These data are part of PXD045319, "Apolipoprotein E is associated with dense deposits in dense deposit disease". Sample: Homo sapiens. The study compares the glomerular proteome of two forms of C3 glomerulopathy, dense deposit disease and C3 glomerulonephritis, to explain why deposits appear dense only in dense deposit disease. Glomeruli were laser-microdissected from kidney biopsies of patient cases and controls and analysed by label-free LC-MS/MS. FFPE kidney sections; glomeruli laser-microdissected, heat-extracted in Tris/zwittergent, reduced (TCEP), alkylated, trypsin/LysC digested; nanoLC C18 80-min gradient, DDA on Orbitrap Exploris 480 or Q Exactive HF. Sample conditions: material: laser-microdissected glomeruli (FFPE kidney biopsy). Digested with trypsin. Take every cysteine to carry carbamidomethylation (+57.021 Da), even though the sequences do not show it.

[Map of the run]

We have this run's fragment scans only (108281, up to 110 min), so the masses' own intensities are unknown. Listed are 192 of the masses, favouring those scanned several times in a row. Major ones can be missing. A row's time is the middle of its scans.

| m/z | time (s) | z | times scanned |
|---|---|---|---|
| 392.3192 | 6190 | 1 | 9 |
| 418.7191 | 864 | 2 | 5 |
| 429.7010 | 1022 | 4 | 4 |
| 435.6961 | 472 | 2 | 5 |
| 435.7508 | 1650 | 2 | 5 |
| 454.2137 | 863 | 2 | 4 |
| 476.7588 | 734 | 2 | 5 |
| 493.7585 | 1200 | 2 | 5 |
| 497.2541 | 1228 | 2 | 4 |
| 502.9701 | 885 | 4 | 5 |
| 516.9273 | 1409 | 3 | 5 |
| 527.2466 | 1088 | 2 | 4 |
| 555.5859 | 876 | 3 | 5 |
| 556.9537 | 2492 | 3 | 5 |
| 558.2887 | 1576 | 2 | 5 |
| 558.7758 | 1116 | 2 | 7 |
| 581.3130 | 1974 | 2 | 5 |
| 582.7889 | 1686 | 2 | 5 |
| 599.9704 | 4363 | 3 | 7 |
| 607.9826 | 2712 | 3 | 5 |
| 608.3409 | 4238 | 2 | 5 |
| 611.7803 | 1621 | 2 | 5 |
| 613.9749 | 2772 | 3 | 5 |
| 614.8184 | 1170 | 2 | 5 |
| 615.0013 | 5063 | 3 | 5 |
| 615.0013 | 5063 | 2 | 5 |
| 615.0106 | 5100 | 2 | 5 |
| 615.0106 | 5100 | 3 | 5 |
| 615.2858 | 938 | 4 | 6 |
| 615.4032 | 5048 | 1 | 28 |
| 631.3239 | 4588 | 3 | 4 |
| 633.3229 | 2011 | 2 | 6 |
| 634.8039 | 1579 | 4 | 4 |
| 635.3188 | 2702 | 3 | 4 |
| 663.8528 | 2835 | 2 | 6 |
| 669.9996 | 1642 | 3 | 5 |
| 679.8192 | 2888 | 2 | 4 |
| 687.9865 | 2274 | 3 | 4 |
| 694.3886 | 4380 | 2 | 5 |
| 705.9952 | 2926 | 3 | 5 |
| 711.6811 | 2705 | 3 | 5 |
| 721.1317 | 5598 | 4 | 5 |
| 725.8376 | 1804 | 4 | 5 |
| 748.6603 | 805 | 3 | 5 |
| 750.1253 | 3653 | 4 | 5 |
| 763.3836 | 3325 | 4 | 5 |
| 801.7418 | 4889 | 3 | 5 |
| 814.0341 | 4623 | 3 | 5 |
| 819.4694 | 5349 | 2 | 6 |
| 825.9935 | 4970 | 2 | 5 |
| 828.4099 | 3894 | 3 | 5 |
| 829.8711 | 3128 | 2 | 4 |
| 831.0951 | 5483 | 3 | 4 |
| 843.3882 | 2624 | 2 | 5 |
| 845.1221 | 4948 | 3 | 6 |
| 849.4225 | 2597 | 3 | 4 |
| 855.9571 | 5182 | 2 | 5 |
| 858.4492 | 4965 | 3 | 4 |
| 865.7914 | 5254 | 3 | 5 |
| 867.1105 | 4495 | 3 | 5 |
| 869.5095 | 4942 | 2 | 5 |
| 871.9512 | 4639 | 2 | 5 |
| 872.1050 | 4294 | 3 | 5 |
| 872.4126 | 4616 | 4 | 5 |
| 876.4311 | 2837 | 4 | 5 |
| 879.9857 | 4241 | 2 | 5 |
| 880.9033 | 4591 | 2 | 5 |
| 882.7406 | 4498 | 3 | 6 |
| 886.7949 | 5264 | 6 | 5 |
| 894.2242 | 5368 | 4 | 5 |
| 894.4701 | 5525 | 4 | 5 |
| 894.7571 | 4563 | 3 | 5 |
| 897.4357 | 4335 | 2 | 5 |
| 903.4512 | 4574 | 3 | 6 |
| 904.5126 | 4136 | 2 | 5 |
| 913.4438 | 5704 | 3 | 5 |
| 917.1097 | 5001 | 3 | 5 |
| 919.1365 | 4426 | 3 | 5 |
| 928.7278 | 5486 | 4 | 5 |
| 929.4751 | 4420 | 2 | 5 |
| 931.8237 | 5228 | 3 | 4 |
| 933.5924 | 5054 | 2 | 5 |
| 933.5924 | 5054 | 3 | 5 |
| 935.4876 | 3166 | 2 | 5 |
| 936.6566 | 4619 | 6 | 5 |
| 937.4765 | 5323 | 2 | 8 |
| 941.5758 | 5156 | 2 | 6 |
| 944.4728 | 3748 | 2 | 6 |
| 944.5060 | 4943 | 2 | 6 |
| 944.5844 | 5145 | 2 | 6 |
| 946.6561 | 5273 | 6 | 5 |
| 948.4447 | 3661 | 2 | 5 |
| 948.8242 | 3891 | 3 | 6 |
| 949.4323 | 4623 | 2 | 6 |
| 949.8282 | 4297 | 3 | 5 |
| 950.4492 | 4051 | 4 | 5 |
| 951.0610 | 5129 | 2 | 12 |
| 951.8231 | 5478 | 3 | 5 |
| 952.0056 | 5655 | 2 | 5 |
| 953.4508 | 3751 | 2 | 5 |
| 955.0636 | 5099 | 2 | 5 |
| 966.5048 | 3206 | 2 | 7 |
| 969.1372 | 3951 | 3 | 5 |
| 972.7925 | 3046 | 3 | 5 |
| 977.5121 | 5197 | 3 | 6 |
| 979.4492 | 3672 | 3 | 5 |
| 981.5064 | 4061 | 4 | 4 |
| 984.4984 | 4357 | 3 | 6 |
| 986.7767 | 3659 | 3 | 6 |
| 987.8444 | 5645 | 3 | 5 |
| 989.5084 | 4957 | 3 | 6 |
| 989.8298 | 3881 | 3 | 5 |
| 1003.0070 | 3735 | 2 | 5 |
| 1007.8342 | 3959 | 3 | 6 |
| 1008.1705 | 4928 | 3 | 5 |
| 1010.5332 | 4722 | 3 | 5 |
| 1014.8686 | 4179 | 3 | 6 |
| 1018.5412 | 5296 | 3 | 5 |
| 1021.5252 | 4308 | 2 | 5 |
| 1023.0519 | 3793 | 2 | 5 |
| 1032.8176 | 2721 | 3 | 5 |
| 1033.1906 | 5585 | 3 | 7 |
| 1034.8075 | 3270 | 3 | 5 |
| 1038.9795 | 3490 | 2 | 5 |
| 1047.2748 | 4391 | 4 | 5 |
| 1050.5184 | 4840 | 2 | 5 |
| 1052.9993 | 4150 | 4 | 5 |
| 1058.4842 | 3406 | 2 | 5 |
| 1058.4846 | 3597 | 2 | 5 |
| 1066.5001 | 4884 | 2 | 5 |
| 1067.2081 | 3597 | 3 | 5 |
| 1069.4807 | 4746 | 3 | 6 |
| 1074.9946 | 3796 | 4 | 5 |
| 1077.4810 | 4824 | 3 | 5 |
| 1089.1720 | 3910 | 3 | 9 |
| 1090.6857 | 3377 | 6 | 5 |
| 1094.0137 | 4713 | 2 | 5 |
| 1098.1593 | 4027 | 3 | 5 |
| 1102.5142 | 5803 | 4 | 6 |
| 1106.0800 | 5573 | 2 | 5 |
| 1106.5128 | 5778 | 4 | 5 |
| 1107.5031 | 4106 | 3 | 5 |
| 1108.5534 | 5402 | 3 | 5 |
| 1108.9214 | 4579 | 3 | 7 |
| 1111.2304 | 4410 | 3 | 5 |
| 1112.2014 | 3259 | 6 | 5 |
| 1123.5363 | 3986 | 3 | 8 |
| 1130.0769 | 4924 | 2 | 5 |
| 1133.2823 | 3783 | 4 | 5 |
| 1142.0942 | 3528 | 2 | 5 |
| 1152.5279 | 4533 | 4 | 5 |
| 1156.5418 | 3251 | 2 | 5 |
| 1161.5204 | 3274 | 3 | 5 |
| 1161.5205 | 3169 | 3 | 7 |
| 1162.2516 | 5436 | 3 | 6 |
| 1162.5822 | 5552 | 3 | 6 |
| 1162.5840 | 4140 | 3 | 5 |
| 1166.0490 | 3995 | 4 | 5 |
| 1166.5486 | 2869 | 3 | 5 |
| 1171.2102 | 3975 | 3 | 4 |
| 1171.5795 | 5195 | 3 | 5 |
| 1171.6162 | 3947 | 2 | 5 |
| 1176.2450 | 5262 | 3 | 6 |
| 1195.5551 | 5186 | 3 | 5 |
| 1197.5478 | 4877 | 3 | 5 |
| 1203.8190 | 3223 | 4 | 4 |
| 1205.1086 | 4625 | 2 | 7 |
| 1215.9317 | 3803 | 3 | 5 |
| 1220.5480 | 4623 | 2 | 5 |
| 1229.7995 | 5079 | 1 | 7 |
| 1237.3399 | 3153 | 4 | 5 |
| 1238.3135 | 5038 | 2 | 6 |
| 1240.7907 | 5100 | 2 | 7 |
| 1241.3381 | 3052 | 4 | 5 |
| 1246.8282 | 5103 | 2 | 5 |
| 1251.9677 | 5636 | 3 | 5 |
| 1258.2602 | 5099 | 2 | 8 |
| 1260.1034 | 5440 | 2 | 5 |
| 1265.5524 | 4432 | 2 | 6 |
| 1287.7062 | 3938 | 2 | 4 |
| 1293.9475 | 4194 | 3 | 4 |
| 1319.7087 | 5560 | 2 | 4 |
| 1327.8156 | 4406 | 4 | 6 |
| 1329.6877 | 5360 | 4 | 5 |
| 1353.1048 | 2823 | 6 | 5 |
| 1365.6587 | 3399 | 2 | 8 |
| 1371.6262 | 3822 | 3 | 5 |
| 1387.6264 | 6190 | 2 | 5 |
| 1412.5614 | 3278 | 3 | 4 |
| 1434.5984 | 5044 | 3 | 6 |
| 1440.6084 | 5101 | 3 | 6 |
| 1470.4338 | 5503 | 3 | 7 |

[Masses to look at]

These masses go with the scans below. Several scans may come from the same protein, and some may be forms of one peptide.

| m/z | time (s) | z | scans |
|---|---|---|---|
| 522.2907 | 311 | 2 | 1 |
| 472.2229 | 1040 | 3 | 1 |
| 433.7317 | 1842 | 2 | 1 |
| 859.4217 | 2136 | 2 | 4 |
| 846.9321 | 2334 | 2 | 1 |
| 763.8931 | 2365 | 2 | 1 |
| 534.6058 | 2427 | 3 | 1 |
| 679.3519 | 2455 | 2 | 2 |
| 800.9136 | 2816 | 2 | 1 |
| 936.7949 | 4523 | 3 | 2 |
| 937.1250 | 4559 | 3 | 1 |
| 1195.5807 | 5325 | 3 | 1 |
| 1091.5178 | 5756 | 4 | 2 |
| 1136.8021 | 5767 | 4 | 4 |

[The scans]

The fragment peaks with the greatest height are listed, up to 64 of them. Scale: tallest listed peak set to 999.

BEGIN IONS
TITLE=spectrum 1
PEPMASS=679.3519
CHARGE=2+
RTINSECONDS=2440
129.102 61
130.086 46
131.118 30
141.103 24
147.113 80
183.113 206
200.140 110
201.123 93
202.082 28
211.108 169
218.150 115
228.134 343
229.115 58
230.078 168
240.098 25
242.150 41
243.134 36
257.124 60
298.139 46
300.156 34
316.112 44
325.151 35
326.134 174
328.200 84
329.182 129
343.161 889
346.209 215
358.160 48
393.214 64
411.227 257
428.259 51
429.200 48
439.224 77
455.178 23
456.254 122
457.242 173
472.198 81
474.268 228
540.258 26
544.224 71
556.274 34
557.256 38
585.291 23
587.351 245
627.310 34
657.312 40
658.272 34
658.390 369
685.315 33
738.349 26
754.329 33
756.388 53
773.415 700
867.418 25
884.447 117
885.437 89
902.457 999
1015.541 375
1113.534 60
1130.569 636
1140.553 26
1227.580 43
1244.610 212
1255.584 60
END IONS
Top candidate: LNDLEDALQQAK
Confidence: very strong
Protein: Keratin, type II cytoskeletal 1 (KRT1, P04264) (or a close relative), a common contaminant
Matched peaks: 129.102 = y_1-H2O, 130.086 = y_1-NH3, 147.113 = y_1, 200.140 = a_2, 201.123 = y_2-NH3, 202.082 = internal-ND-CO, 211.108 = b_2-NH3, 218.150 = y_2, 228.134 = b_2, 230.078 = internal-ND, 242.150 = internal-LQ, 243.134 = internal-LE, 257.124 = internal-QQ, 300.156 = internal-DAL, 316.112 = internal-EDA, 325.151 = b_3-H2O, 326.134 = b_3-NH3, 328.200 = y_3-H2O, 329.182 = y_3-NH3, 343.161 = b_3, 346.209 = y_3, 358.160 = internal-DLE, 429.200 = internal-LEDA, 439.224 = b_4-NH3, 456.254 = y_4-H2O, 457.242 = y_4-NH3, 474.268 = y_4, 585.291 = b_5, 587.351 = y_5, 658.390 = y_6, 754.329 = b_7-NH3, 756.388 = y_7-NH3, 773.415 = y_7, 867.418 = b_8-NH3, 885.437 = y_8-NH3, 902.457 = y_8, 1015.541 = y_9, 1113.534 = y_10-NH3, 1130.569 = y_10, 1140.553 = b_10, 1227.580 = y_11-NH3, 1244.610 = y_11

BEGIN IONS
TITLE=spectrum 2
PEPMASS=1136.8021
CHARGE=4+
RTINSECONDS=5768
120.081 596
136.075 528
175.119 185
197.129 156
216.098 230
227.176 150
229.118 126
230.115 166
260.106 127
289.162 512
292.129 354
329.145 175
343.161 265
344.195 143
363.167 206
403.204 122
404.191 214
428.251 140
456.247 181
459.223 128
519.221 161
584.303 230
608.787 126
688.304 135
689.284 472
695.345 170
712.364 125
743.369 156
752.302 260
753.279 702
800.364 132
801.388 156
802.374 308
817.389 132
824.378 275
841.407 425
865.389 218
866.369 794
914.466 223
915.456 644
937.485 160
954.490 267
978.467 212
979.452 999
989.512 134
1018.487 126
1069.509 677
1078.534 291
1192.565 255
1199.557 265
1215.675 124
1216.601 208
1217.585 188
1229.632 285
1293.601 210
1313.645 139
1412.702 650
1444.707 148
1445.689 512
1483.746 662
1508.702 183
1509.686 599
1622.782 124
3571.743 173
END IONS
Top candidate: LDNLQQEIDFLTALYQAELSQMQTQISETNVILSM[Oxidation]DN[Deamidated]NR
Confidence: strong
Protein: Keratin, type II cytoskeletal 1 (KRT1, P04264) (or a close relative), a common contaminant
Matched peaks: 120.081 = imm. F, 136.075 = imm. Y, 175.119 = y_1, 216.098 = internal-SQ, 227.176 = internal-IL, 229.118 = b_2, 230.115 = internal-QT, 260.106 = internal-QM, 289.162 = y_2, 292.129 = internal-YQ, 329.145 = internal-QAE, 343.161 = b_3, 363.167 = internal-YQA, 404.191 = y_3, 428.251 = a_4, 456.247 = b_4, 519.221 = y_4, 584.303 = b_5, 689.284 = y_6-CH4SO, 695.345 = b_6-NH3, 712.364 = b_6, 753.279 = y_6, 802.374 = y_7-CH4SO, 824.378 = b_7-NH3, 841.407 = b_7, 866.369 = y_7, 915.456 = y_8-CH4SO, 954.490 = b_8, 979.452 = y_8, 1069.509 = b_9, 1078.534 = y_9, 1192.565 = y_10, 1199.557 = b_10-NH3, 1216.601 = b_10, 1293.601 = y_11, 1412.702 = b_12-H2O, 1445.689 = y_13-CH4SO, 1483.746 = b_13-H2O, 1509.686 = y_13, 1622.782 = y_14

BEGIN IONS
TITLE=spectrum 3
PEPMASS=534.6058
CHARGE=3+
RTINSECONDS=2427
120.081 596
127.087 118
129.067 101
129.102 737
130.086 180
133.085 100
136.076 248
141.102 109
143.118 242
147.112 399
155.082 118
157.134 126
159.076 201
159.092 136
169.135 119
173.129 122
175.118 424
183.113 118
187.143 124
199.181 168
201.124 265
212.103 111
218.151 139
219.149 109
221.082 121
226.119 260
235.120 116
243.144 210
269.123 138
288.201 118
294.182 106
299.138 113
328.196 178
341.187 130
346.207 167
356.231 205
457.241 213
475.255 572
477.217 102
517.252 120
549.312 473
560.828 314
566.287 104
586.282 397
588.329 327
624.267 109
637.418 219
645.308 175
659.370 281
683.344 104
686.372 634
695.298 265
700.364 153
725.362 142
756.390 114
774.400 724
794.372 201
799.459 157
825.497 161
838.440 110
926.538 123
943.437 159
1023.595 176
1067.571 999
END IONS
Compared with scan 1, this peptide measures about 244.11 Da heavier. Shared peaks include that scan's y_1, y_2 and y_3.
Top candidate: NKLN[Deamidated]DLEDALQ[Deamidated]QAK
Confidence: strong
Protein: Keratin, type II cytoskeletal 1 (KRT1, P04264) (or a close relative), a common contaminant
Matched peaks: 129.102 = y_1-H2O, 130.086 = y_1-NH3, 147.112 = y_1, 201.124 = y_2-NH3, 218.151 = y_2, 226.119 = b_2-NH3, 243.144 = b_2, 328.196 = y_3-H2O, 341.187 = b_6-H2O++, 346.207 = y_3, 356.231 = b_3, 457.241 = y_4-H2O, 475.255 = y_4, 566.287 = y_10++, 586.282 = b_5, 588.329 = y_5, 659.370 = y_6, 756.390 = y_7-H2O, 774.400 = y_7, 943.437 = b_8

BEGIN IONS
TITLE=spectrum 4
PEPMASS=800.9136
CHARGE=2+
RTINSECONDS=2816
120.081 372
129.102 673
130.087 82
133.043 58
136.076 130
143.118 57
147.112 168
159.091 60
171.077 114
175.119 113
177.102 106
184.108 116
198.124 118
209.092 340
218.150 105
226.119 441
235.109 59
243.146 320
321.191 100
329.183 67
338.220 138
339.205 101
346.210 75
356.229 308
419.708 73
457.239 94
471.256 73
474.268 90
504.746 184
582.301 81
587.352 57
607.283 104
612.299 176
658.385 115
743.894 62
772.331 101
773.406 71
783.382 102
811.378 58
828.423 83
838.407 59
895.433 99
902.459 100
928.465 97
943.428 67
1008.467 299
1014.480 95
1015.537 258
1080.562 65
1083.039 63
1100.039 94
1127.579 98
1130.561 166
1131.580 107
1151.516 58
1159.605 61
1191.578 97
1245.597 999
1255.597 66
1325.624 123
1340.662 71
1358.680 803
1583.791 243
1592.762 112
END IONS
Relative to scan 3, this peptide measures about 0.98 Da lighter. The peaks in common include scan 3's b_2, b_3, b_8, y_1, y_2 and y_3. Moved by the same mass: that scan's y_4 to 474.268, y_5 to 587.352, y_6 to 658.385, y_7 to 773.406.
Top candidate: NKLN[Deamidated]DLEDALQQAK
Confidence: very strong
Protein: Keratin, type II cytoskeletal 1 (KRT1, P04264) (or a close relative), a common contaminant
Matched peaks: 129.102 = y_1-H2O, 130.087 = y_1-NH3, 147.112 = y_1, 218.150 = y_2, 226.119 = b_2-NH3, 243.146 = b_2, 329.183 = y_3-NH3, 338.220 = b_3-H2O, 339.205 = b_3-NH3, 346.210 = y_3, 356.229 = b_3, 457.239 = y_4-NH3, 471.256 = b_4, 474.268 = y_4, 587.352 = y_5, 658.385 = y_6, 743.894 = y_13++, 773.406 = y_7, 811.378 = b_7-NH3, 828.423 = b_7, 902.459 = y_8, 943.428 = b_8, 1014.480 = b_9, 1015.537 = y_9, 1127.579 = b_10, 1130.561 = y_10, 1245.597 = y_11, 1255.597 = b_11, 1340.662 = y_12-H2O, 1358.680 = y_12

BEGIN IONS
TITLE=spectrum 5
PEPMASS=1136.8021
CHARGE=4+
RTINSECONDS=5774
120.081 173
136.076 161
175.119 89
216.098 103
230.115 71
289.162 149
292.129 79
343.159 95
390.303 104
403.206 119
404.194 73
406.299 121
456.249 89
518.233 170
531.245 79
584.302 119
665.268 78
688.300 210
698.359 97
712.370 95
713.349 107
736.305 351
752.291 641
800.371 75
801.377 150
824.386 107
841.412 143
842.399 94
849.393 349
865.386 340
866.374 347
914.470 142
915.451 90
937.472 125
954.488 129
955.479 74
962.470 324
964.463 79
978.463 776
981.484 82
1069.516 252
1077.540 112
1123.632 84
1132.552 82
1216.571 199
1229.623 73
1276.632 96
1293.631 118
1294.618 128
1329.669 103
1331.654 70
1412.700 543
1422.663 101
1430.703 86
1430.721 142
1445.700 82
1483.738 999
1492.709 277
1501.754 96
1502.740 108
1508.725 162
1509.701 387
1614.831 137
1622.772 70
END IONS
The same precursor as scan 2 and at about the same time. A modification may sit on another residue here, which would move the fragments between the two sites. The peaks in common include that scan's b_6, b_7, b_8, b_9, y_1, y_2, y_13 and y_14.
Top candidate: LDNLQQEIDFLTALYQAELSQMQTQISETN[Deamidated]VILSM[Oxidation]DNNR
Confidence: strong
Protein: Keratin, type II cytoskeletal 1 (KRT1, P04264) (or a close relative), a common contaminant
Matched peaks: 120.081 = imm. F, 136.076 = imm. Y, 175.119 = y_1, 216.098 = internal-SQ, 230.115 = internal-QT, 289.162 = y_2, 292.129 = internal-YQ, 343.159 = b_3, 403.206 = y_3, 456.249 = b_4, 518.233 = y_4, 584.302 = b_5, 665.268 = y_5, 688.300 = y_6-CH4SO, 712.370 = b_6, 752.291 = y_6, 824.386 = b_7-NH3, 841.412 = b_7, 865.386 = y_7, 914.470 = y_8-CH4SO, 937.472 = b_8-NH3, 954.488 = b_8, 978.463 = y_8, 981.484 = y_17-H2O++, 1069.516 = b_9, 1077.540 = y_9, 1132.552 = prec-NH3++++, 1216.571 = b_10, 1293.631 = y_11, 1329.669 = b_11, 1412.700 = b_12-H2O, 1422.663 = y_12, 1430.721 = b_12, 1483.738 = b_13-H2O, 1501.754 = b_13, 1509.701 = y_13, 1614.831 = b_14, 1622.772 = y_14

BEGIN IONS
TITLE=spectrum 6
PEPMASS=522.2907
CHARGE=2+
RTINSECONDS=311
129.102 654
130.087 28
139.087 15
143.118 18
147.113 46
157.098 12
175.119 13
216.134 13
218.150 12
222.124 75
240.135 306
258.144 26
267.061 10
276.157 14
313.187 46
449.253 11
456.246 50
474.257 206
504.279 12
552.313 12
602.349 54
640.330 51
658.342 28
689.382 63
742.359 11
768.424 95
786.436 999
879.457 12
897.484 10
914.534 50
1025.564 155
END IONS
Top candidate: EKPSKPTEK
Confidence: very strong
Protein: Calpastatin (CAST, P20810)
Matched peaks: 129.102 = y_1-H2O, 130.087 = y_1-NH3, 147.113 = y_1, 216.134 = internal-SK, 240.135 = b_2-H2O, 258.144 = b_2, 276.157 = y_2, 313.187 = internal-KPS, 449.253 = y_8-NH3++, 456.246 = y_4-H2O, 474.257 = y_4, 552.313 = b_5-H2O, 602.349 = y_5, 640.330 = internal-PSKPTE, 689.382 = y_6, 768.424 = b_7, 786.436 = y_7, 879.457 = b_8-H2O, 914.534 = y_8

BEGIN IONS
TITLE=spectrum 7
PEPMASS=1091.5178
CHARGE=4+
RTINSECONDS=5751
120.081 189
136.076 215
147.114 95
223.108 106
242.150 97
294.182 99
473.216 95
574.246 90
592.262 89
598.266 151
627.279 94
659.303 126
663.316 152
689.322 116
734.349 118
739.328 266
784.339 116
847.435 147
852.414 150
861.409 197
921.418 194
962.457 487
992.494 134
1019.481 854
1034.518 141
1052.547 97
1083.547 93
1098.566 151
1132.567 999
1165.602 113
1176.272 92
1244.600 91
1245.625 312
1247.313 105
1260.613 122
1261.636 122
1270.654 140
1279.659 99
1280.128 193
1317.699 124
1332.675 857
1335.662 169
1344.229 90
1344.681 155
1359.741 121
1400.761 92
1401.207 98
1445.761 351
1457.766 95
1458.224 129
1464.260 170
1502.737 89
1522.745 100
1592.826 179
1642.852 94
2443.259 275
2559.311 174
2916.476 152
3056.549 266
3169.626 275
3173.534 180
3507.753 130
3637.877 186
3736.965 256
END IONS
Top candidate: AAPFNNWMEGAMEDLQDTFIVHTIEEIQGLTTAHEQ[Deamidated]FK
Confidence: strong
Protein: Alpha-actinin-1 (ACTN1, P12814)
Matched peaks: 120.081 = imm. F, 147.114 = y_1, 294.182 = y_2, 473.216 = y_8-NH3++, 598.266 = b_6-NH3, 689.322 = y_5, 784.339 = b_7-NH3, 861.409 = y_7, 962.457 = y_8, 1132.567 = y_10, 1260.613 = y_11, 1270.654 = y_22-H2O++, 1279.659 = y_22++, 1502.737 = y_13, 2443.259 = y_21

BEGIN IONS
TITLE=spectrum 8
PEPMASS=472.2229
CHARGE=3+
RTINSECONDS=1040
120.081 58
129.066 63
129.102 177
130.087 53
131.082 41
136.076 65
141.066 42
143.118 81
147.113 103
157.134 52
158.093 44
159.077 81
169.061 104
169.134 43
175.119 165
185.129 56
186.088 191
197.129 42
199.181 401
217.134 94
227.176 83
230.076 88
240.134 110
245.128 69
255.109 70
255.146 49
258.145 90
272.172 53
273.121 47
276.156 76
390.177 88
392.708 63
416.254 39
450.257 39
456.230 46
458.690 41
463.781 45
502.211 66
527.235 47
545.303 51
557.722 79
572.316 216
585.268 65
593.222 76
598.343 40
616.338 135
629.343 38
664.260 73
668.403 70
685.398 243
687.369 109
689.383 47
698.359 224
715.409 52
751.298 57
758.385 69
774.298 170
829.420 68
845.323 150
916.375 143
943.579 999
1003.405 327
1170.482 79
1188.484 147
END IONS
Top candidate: LLGQSAASCHHAY
Confidence: very strong
Protein: Collagen alpha-1(XVIII) chain (COL18A1, P39060)
Matched peaks: 136.076 = imm. Y, 199.181 = a_2, 227.176 = b_2, 255.109 = internal-GQS-H2O, 273.121 = internal-GQS, 390.177 = y_3, 458.690 = y_8++, 502.211 = y_9++, 527.235 = y_4, 557.722 = y_10-NH3++, 774.298 = y_6, 916.375 = y_8, 1003.405 = y_9, 1170.482 = y_11-H2O, 1188.484 = y_11

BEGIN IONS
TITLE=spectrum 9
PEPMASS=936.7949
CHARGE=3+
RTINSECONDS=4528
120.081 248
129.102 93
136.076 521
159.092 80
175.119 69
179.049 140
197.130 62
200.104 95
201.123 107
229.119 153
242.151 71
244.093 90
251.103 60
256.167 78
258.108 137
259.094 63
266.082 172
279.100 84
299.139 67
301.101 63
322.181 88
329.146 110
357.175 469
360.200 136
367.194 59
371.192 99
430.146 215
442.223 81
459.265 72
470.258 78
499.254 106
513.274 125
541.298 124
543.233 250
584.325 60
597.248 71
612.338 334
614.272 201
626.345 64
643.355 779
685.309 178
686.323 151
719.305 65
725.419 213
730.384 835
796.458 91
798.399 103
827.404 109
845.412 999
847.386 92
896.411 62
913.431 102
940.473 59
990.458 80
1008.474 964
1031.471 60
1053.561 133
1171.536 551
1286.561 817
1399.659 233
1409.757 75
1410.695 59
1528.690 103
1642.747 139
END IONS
Top candidate: VEQIAAIAQELNELDYYDSPSVNAR
Confidence: very strong
Protein: Alpha-actinin-1 (ACTN1, P12814)
Matched peaks: 136.076 = imm. Y, 175.119 = y_1, 200.104 = internal-AQ, 201.123 = a_2, 229.119 = b_2, 242.151 = internal-QI, 244.093 = internal-NE, 251.103 = internal-DY-CO, 256.167 = internal-IAA, 258.108 = internal-EQ, 279.100 = internal-DY, 322.181 = y_6++, 329.146 = internal-AQE, 357.175 = b_3, 360.200 = y_3, 371.192 = internal-EQI, 459.265 = y_4, 470.258 = b_4, 541.298 = b_5, 612.338 = b_6, 643.355 = y_6, 725.419 = b_7, 730.384 = y_7, 796.458 = b_8, 827.404 = y_8-H2O, 845.412 = y_8, 990.458 = y_9-H2O, 1008.474 = y_9, 1053.561 = b_10, 1171.536 = y_10, 1286.561 = y_11, 1399.659 = y_12, 1528.690 = y_13, 1642.747 = y_14

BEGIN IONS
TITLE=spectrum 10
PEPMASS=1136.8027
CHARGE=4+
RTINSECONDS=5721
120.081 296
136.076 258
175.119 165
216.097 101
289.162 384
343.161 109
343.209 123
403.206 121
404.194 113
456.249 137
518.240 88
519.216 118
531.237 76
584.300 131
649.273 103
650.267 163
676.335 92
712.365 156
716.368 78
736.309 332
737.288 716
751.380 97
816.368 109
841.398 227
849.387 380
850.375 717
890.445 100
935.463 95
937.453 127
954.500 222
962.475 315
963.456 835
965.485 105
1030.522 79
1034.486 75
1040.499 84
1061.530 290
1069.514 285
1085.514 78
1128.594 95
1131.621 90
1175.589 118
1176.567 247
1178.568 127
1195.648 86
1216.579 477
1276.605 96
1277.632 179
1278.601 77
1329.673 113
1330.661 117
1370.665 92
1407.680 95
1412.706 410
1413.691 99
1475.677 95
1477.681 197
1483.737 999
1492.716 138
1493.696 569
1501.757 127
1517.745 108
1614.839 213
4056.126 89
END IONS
The same precursor as scan 2. A modification may sit on another residue here, which would move the fragments between the two sites. Recurring here: scan 2's b_7, b_8, b_9, b_10, y_1, y_2, y_3 and y_4.
Top candidate: LDNLQQEIDFLTALYQAELSQM[Oxidation]QTQISETNVILSMDN[Deamidated]NR
Confidence: weak
Competing matches: LDNLQQEIDFLTALYQAELSQM[Oxidation]QTQISETN[Deamidated]VILSMDNNR, very weak
Protein: Keratin, type II cytoskeletal 1 (KRT1, P04264) (or a close relative), a common contaminant
Matched peaks (top candidate): 120.081 = imm. F, 136.076 = imm. Y, 175.119 = y_1, 216.097 = internal-SQ, 289.162 = y_2, 343.161 = b_3, 404.194 = y_3, 456.249 = b_4, 519.216 = y_4, 584.300 = b_5, 650.267 = y_5, 712.365 = b_6, 737.288 = y_6, 841.398 = b_7, 850.375 = y_7, 937.453 = b_8-NH3, 954.500 = b_8, 963.456 = y_8, 1069.514 = b_9, 1176.567 = y_10, 1216.579 = b_10, 1277.632 = y_11, 1329.673 = b_11, 1412.706 = b_12-H2O, 1413.691 = b_12-NH3, 1475.677 = y_13-H2O, 1483.737 = b_13-H2O, 1493.696 = y_13, 1501.757 = b_13, 1614.839 = b_14

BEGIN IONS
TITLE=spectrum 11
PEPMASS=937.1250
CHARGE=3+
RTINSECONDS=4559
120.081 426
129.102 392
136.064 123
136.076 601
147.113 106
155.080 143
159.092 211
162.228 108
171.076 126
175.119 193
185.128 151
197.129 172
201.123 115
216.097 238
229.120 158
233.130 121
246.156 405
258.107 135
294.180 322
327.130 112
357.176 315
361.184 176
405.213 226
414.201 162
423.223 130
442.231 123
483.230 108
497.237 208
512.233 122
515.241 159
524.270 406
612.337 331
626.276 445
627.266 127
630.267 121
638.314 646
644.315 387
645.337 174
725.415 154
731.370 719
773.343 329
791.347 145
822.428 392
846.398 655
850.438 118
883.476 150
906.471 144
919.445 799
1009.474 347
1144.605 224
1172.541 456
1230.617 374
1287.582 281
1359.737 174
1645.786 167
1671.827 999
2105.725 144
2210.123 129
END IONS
Against scan 9, this peptide measures about 0.99 Da heavier. The peaks in common include scan 9's b_2, b_3, b_6, b_7 and y_1. Shifted by that mass: that scan's y_3 to 361.184, y_7 to 731.370, y_8 to 846.398, y_9 to 1009.474, y_10 to 1172.541.
Top candidate: VEQIAAIAQELNELDYYDSPSVN[Deamidated]AR
Confidence: strong
Protein: Alpha-actinin-1 (ACTN1, P12814)
Matched peaks: 136.076 = imm. Y, 175.119 = y_1, 201.123 = a_2, 229.120 = b_2, 246.156 = y_2, 357.176 = b_3, 361.184 = y_3, 442.231 = internal-EQIA, 524.270 = b_5-NH3, 612.337 = b_6, 725.415 = b_7, 731.370 = y_7, 846.398 = y_8, 1009.474 = y_9, 1172.541 = y_10

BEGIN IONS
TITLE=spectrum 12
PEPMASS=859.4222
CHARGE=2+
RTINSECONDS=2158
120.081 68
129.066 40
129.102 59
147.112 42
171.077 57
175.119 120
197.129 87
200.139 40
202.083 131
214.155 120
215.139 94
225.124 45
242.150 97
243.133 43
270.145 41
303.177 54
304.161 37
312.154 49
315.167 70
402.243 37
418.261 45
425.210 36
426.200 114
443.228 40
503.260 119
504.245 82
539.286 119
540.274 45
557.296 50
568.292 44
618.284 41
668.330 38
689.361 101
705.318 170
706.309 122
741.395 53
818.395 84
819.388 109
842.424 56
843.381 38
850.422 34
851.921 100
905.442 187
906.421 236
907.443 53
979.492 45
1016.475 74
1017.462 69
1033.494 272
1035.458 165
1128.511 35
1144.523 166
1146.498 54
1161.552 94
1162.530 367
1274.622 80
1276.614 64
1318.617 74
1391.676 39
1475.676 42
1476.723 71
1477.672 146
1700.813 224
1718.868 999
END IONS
Top candidate: QISN[Deamidated]LQQSISDAEQR
Confidence: moderate
Competing matches: Q[Deamidated]ISNLQQSISDAEQR, very weak; QISNLQ[Deamidated]QSISDAEQR, very weak
Protein: Keratin, type II cytoskeletal 1 (KRT1, P04264) (or a close relative), a common contaminant
Matched peaks (top candidate): 175.119 = y_1, 214.155 = a_2, 225.124 = b_2-NH3, 242.150 = b_2, 303.177 = y_2, 312.154 = b_3-NH3, 426.200 = b_4-H2O, 503.260 = y_4, 539.286 = b_5-H2O, 540.274 = b_5-NH3, 557.296 = b_5, 618.284 = y_5, 668.330 = b_6-NH3, 705.318 = y_6, 818.395 = y_7, 850.422 = prec-H2O++, 905.442 = y_8, 1016.475 = y_9-NH3, 1033.494 = y_9, 1144.523 = y_10-NH3, 1161.552 = y_10, 1274.622 = y_11

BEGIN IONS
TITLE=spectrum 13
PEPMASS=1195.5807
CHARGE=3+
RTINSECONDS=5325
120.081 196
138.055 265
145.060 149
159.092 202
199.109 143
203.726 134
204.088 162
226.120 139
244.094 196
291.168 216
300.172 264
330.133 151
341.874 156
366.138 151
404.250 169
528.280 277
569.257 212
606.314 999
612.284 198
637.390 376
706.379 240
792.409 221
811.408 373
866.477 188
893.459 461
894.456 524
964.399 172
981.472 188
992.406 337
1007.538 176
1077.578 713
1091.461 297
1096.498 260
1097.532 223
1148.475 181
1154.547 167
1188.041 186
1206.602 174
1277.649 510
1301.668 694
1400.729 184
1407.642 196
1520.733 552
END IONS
Top candidate: WLVEPQIDDPNSNLEEAINEAEAITSVN[Deamidated]SLGSK with an M+1 precursor
Confidence: moderate
Protein: Endonuclease domain-containing 1 protein (ENDOD1, O94919), if the peptide is right
Matched peaks: 145.060 = internal-GS, 159.092 = imm. W, 226.120 = internal-PQ, 244.094 = internal-NE, 291.168 = y_3, 300.172 = b_2, 404.250 = y_4, 528.280 = b_4, 569.257 = internal-PQIDD, 606.314 = y_6, 792.409 = y_8, 866.477 = b_7, 893.459 = y_9, 894.456 = y_9 13C, 1077.578 = y_11, 1206.602 = y_12, 1277.649 = y_13, 1407.642 = y_27-NH3++, 1520.733 = y_15

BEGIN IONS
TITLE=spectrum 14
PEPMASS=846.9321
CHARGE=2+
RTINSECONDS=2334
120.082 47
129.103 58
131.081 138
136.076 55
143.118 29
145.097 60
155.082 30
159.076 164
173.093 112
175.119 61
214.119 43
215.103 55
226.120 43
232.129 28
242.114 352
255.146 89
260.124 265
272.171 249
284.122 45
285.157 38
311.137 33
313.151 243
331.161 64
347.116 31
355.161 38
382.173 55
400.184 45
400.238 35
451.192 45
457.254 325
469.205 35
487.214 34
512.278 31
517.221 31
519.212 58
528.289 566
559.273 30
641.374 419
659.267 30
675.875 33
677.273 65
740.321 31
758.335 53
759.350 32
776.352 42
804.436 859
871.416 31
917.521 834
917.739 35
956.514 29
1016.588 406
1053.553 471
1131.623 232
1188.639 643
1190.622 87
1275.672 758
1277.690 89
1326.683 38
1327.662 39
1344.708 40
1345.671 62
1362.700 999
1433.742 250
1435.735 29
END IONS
Top candidate: SATASSGDVLYIAGQPR
Confidence: very strong
Protein: Integrin alpha-1 (ITGA1, P56199)
Matched peaks: 131.081 = a_2, 136.076 = imm. Y, 145.097 = internal-AT-CO, 155.082 = internal-AT-H2O, 159.076 = b_2, 173.093 = internal-AT, 175.119 = y_1, 215.103 = internal-DV, 226.120 = internal-QP, 232.129 = a_3, 242.114 = b_3-H2O, 255.146 = y_2-NH3, 260.124 = b_3, 272.171 = y_2, 313.151 = b_4-H2O, 331.161 = b_4, 400.184 = b_5-H2O, 457.254 = y_4, 487.214 = b_6-H2O, 528.289 = y_5, 641.374 = y_6, 659.267 = b_8-H2O, 677.273 = b_8, 758.335 = b_9-H2O, 804.436 = y_7, 871.416 = b_10-H2O, 917.521 = y_8, 1016.588 = y_9, 1131.623 = y_10, 1188.639 = y_11, 1275.672 = y_12, 1345.671 = y_13-NH3, 1362.700 = y_13, 1433.742 = y_14

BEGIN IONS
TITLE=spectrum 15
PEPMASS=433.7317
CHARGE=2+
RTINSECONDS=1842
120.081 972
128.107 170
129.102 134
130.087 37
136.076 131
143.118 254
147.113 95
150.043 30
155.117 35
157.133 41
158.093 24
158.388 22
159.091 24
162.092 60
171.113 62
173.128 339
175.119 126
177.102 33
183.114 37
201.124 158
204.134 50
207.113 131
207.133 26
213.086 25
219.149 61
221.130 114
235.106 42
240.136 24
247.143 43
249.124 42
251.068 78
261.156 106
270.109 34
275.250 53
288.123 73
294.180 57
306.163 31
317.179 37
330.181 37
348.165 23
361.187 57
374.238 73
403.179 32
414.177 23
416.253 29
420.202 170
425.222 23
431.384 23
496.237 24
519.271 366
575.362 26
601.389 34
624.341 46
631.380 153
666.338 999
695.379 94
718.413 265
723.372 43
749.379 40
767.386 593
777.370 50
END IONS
Top candidate: VTFVNMR
Confidence: very strong
Protein: Thrombospondin type-1 domain-containing protein 7A (THSD7A, Q9UPZ6)
Matched peaks: 120.081 = imm. F, 158.093 = y_1-NH3, 173.128 = a_2, 175.119 = y_1, 183.114 = b_2-H2O, 201.124 = b_2, 219.149 = internal-FV-CO, 221.130 = internal-TF-CO, 247.143 = internal-FV, 249.124 = internal-TF, 306.163 = y_2, 330.181 = b_3-H2O, 361.187 = internal-FVN, 403.179 = y_3-NH3, 420.202 = y_3, 425.222 = prec-NH3++, 519.271 = y_4, 666.338 = y_5, 749.379 = y_6-H2O, 767.386 = y_6

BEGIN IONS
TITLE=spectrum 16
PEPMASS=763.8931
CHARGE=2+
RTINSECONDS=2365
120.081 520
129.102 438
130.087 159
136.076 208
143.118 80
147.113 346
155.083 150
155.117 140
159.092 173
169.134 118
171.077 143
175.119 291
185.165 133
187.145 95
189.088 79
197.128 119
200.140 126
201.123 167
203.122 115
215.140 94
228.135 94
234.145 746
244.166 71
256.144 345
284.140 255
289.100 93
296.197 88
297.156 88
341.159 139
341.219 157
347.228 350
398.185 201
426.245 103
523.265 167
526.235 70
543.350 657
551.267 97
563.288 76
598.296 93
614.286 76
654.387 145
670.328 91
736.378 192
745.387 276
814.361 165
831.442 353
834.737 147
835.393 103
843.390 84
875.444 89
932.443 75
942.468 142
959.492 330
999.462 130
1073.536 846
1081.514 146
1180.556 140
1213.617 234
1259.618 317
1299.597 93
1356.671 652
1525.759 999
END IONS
Top candidate: LGPWNQCQPVISK
Confidence: very strong
Protein: Thrombospondin type-1 domain-containing protein 7A (THSD7A, Q9UPZ6)
Matched peaks: 129.102 = y_1-H2O, 130.087 = y_1-NH3, 143.118 = a_2, 147.113 = y_1, 155.083 = internal-GP, 159.092 = imm. W, 169.134 = internal-PV-CO, 197.128 = internal-PV, 201.123 = internal-IS, 234.145 = y_2, 256.144 = internal-PW-CO, 284.140 = internal-PW, 341.159 = internal-GPW, 347.228 = y_3, 398.185 = internal-PWN, 543.350 = y_5, 654.387 = y_6-NH3, 670.328 = y_11-NH3++, 831.442 = y_7, 942.468 = y_8-NH3, 959.492 = y_8, 1073.536 = y_9, 1180.556 = b_10, 1259.618 = y_10, 1356.671 = y_11

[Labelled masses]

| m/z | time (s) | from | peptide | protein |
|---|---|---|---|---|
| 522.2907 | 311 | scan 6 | EKPSKPTEK | CAST |
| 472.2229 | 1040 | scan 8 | LLGQSAASCHHAY | COL18A1 |
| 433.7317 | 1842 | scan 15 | VTFVNMR | THSD7A |
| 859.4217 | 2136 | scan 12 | QISN[Deamidated]LQQSISDAEQR (site uncertain) | KRT1 (or a close relative), a contaminant |
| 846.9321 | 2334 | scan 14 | SATASSGDVLYIAGQPR | ITGA1 |
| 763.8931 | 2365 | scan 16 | LGPWNQCQPVISK | THSD7A |
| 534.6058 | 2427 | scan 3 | NKLN[Deamidated]DLEDALQ[Deamidated]QAK | KRT1 (or a close relative), a contaminant |
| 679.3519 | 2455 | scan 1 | LNDLEDALQQAK | KRT1 (or a close relative), a contaminant |
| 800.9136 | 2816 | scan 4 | NKLN[Deamidated]DLEDALQQAK | KRT1 (or a close relative), a contaminant |
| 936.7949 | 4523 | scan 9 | VEQIAAIAQELNELDYYDSPSVNAR | ACTN1 |
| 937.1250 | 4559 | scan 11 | VEQIAAIAQELNELDYYDSPSVN[Deamidated]AR | ACTN1 |
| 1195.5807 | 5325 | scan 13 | WLVEPQIDDPNSNLEEAINEAEAITSVN[Deamidated]SLGSK with an M+1 precursor (uncertain) | ENDOD1, if the peptide is right |
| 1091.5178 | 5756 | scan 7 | AAPFNNWMEGAMEDLQDTFIVHTIEEIQGLTTAHEQ[Deamidated]FK | ACTN1 |
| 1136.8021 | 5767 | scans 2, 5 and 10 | LDNLQQEIDFLTALYQAELSQMQTQISETN[Deamidated]VILSM[Oxidation]DNNR | KRT1 (or a close relative), a contaminant |

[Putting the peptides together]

- Scans 1, 2, 3, 4, 5, 10 and 12: 4 peptides of Keratin, type II cytoskeletal 1 (KRT1, P04264), a common contaminant. These scans cover residues 305-343, 418-432 and 442-455 of its 644 residues.
- Scans 7, 9 and 11: 2 peptides of Alpha-actinin-1 (ACTN1, P12814). These scans cover residues 451-475 and 518-555 of its 892 residues.
- Scans 15 and 16: 2 peptides of Thrombospondin type-1 domain-containing protein 7A (THSD7A, Q9UPZ6). These scans cover residues 126-138 and 1109-1115 of its 1657 residues.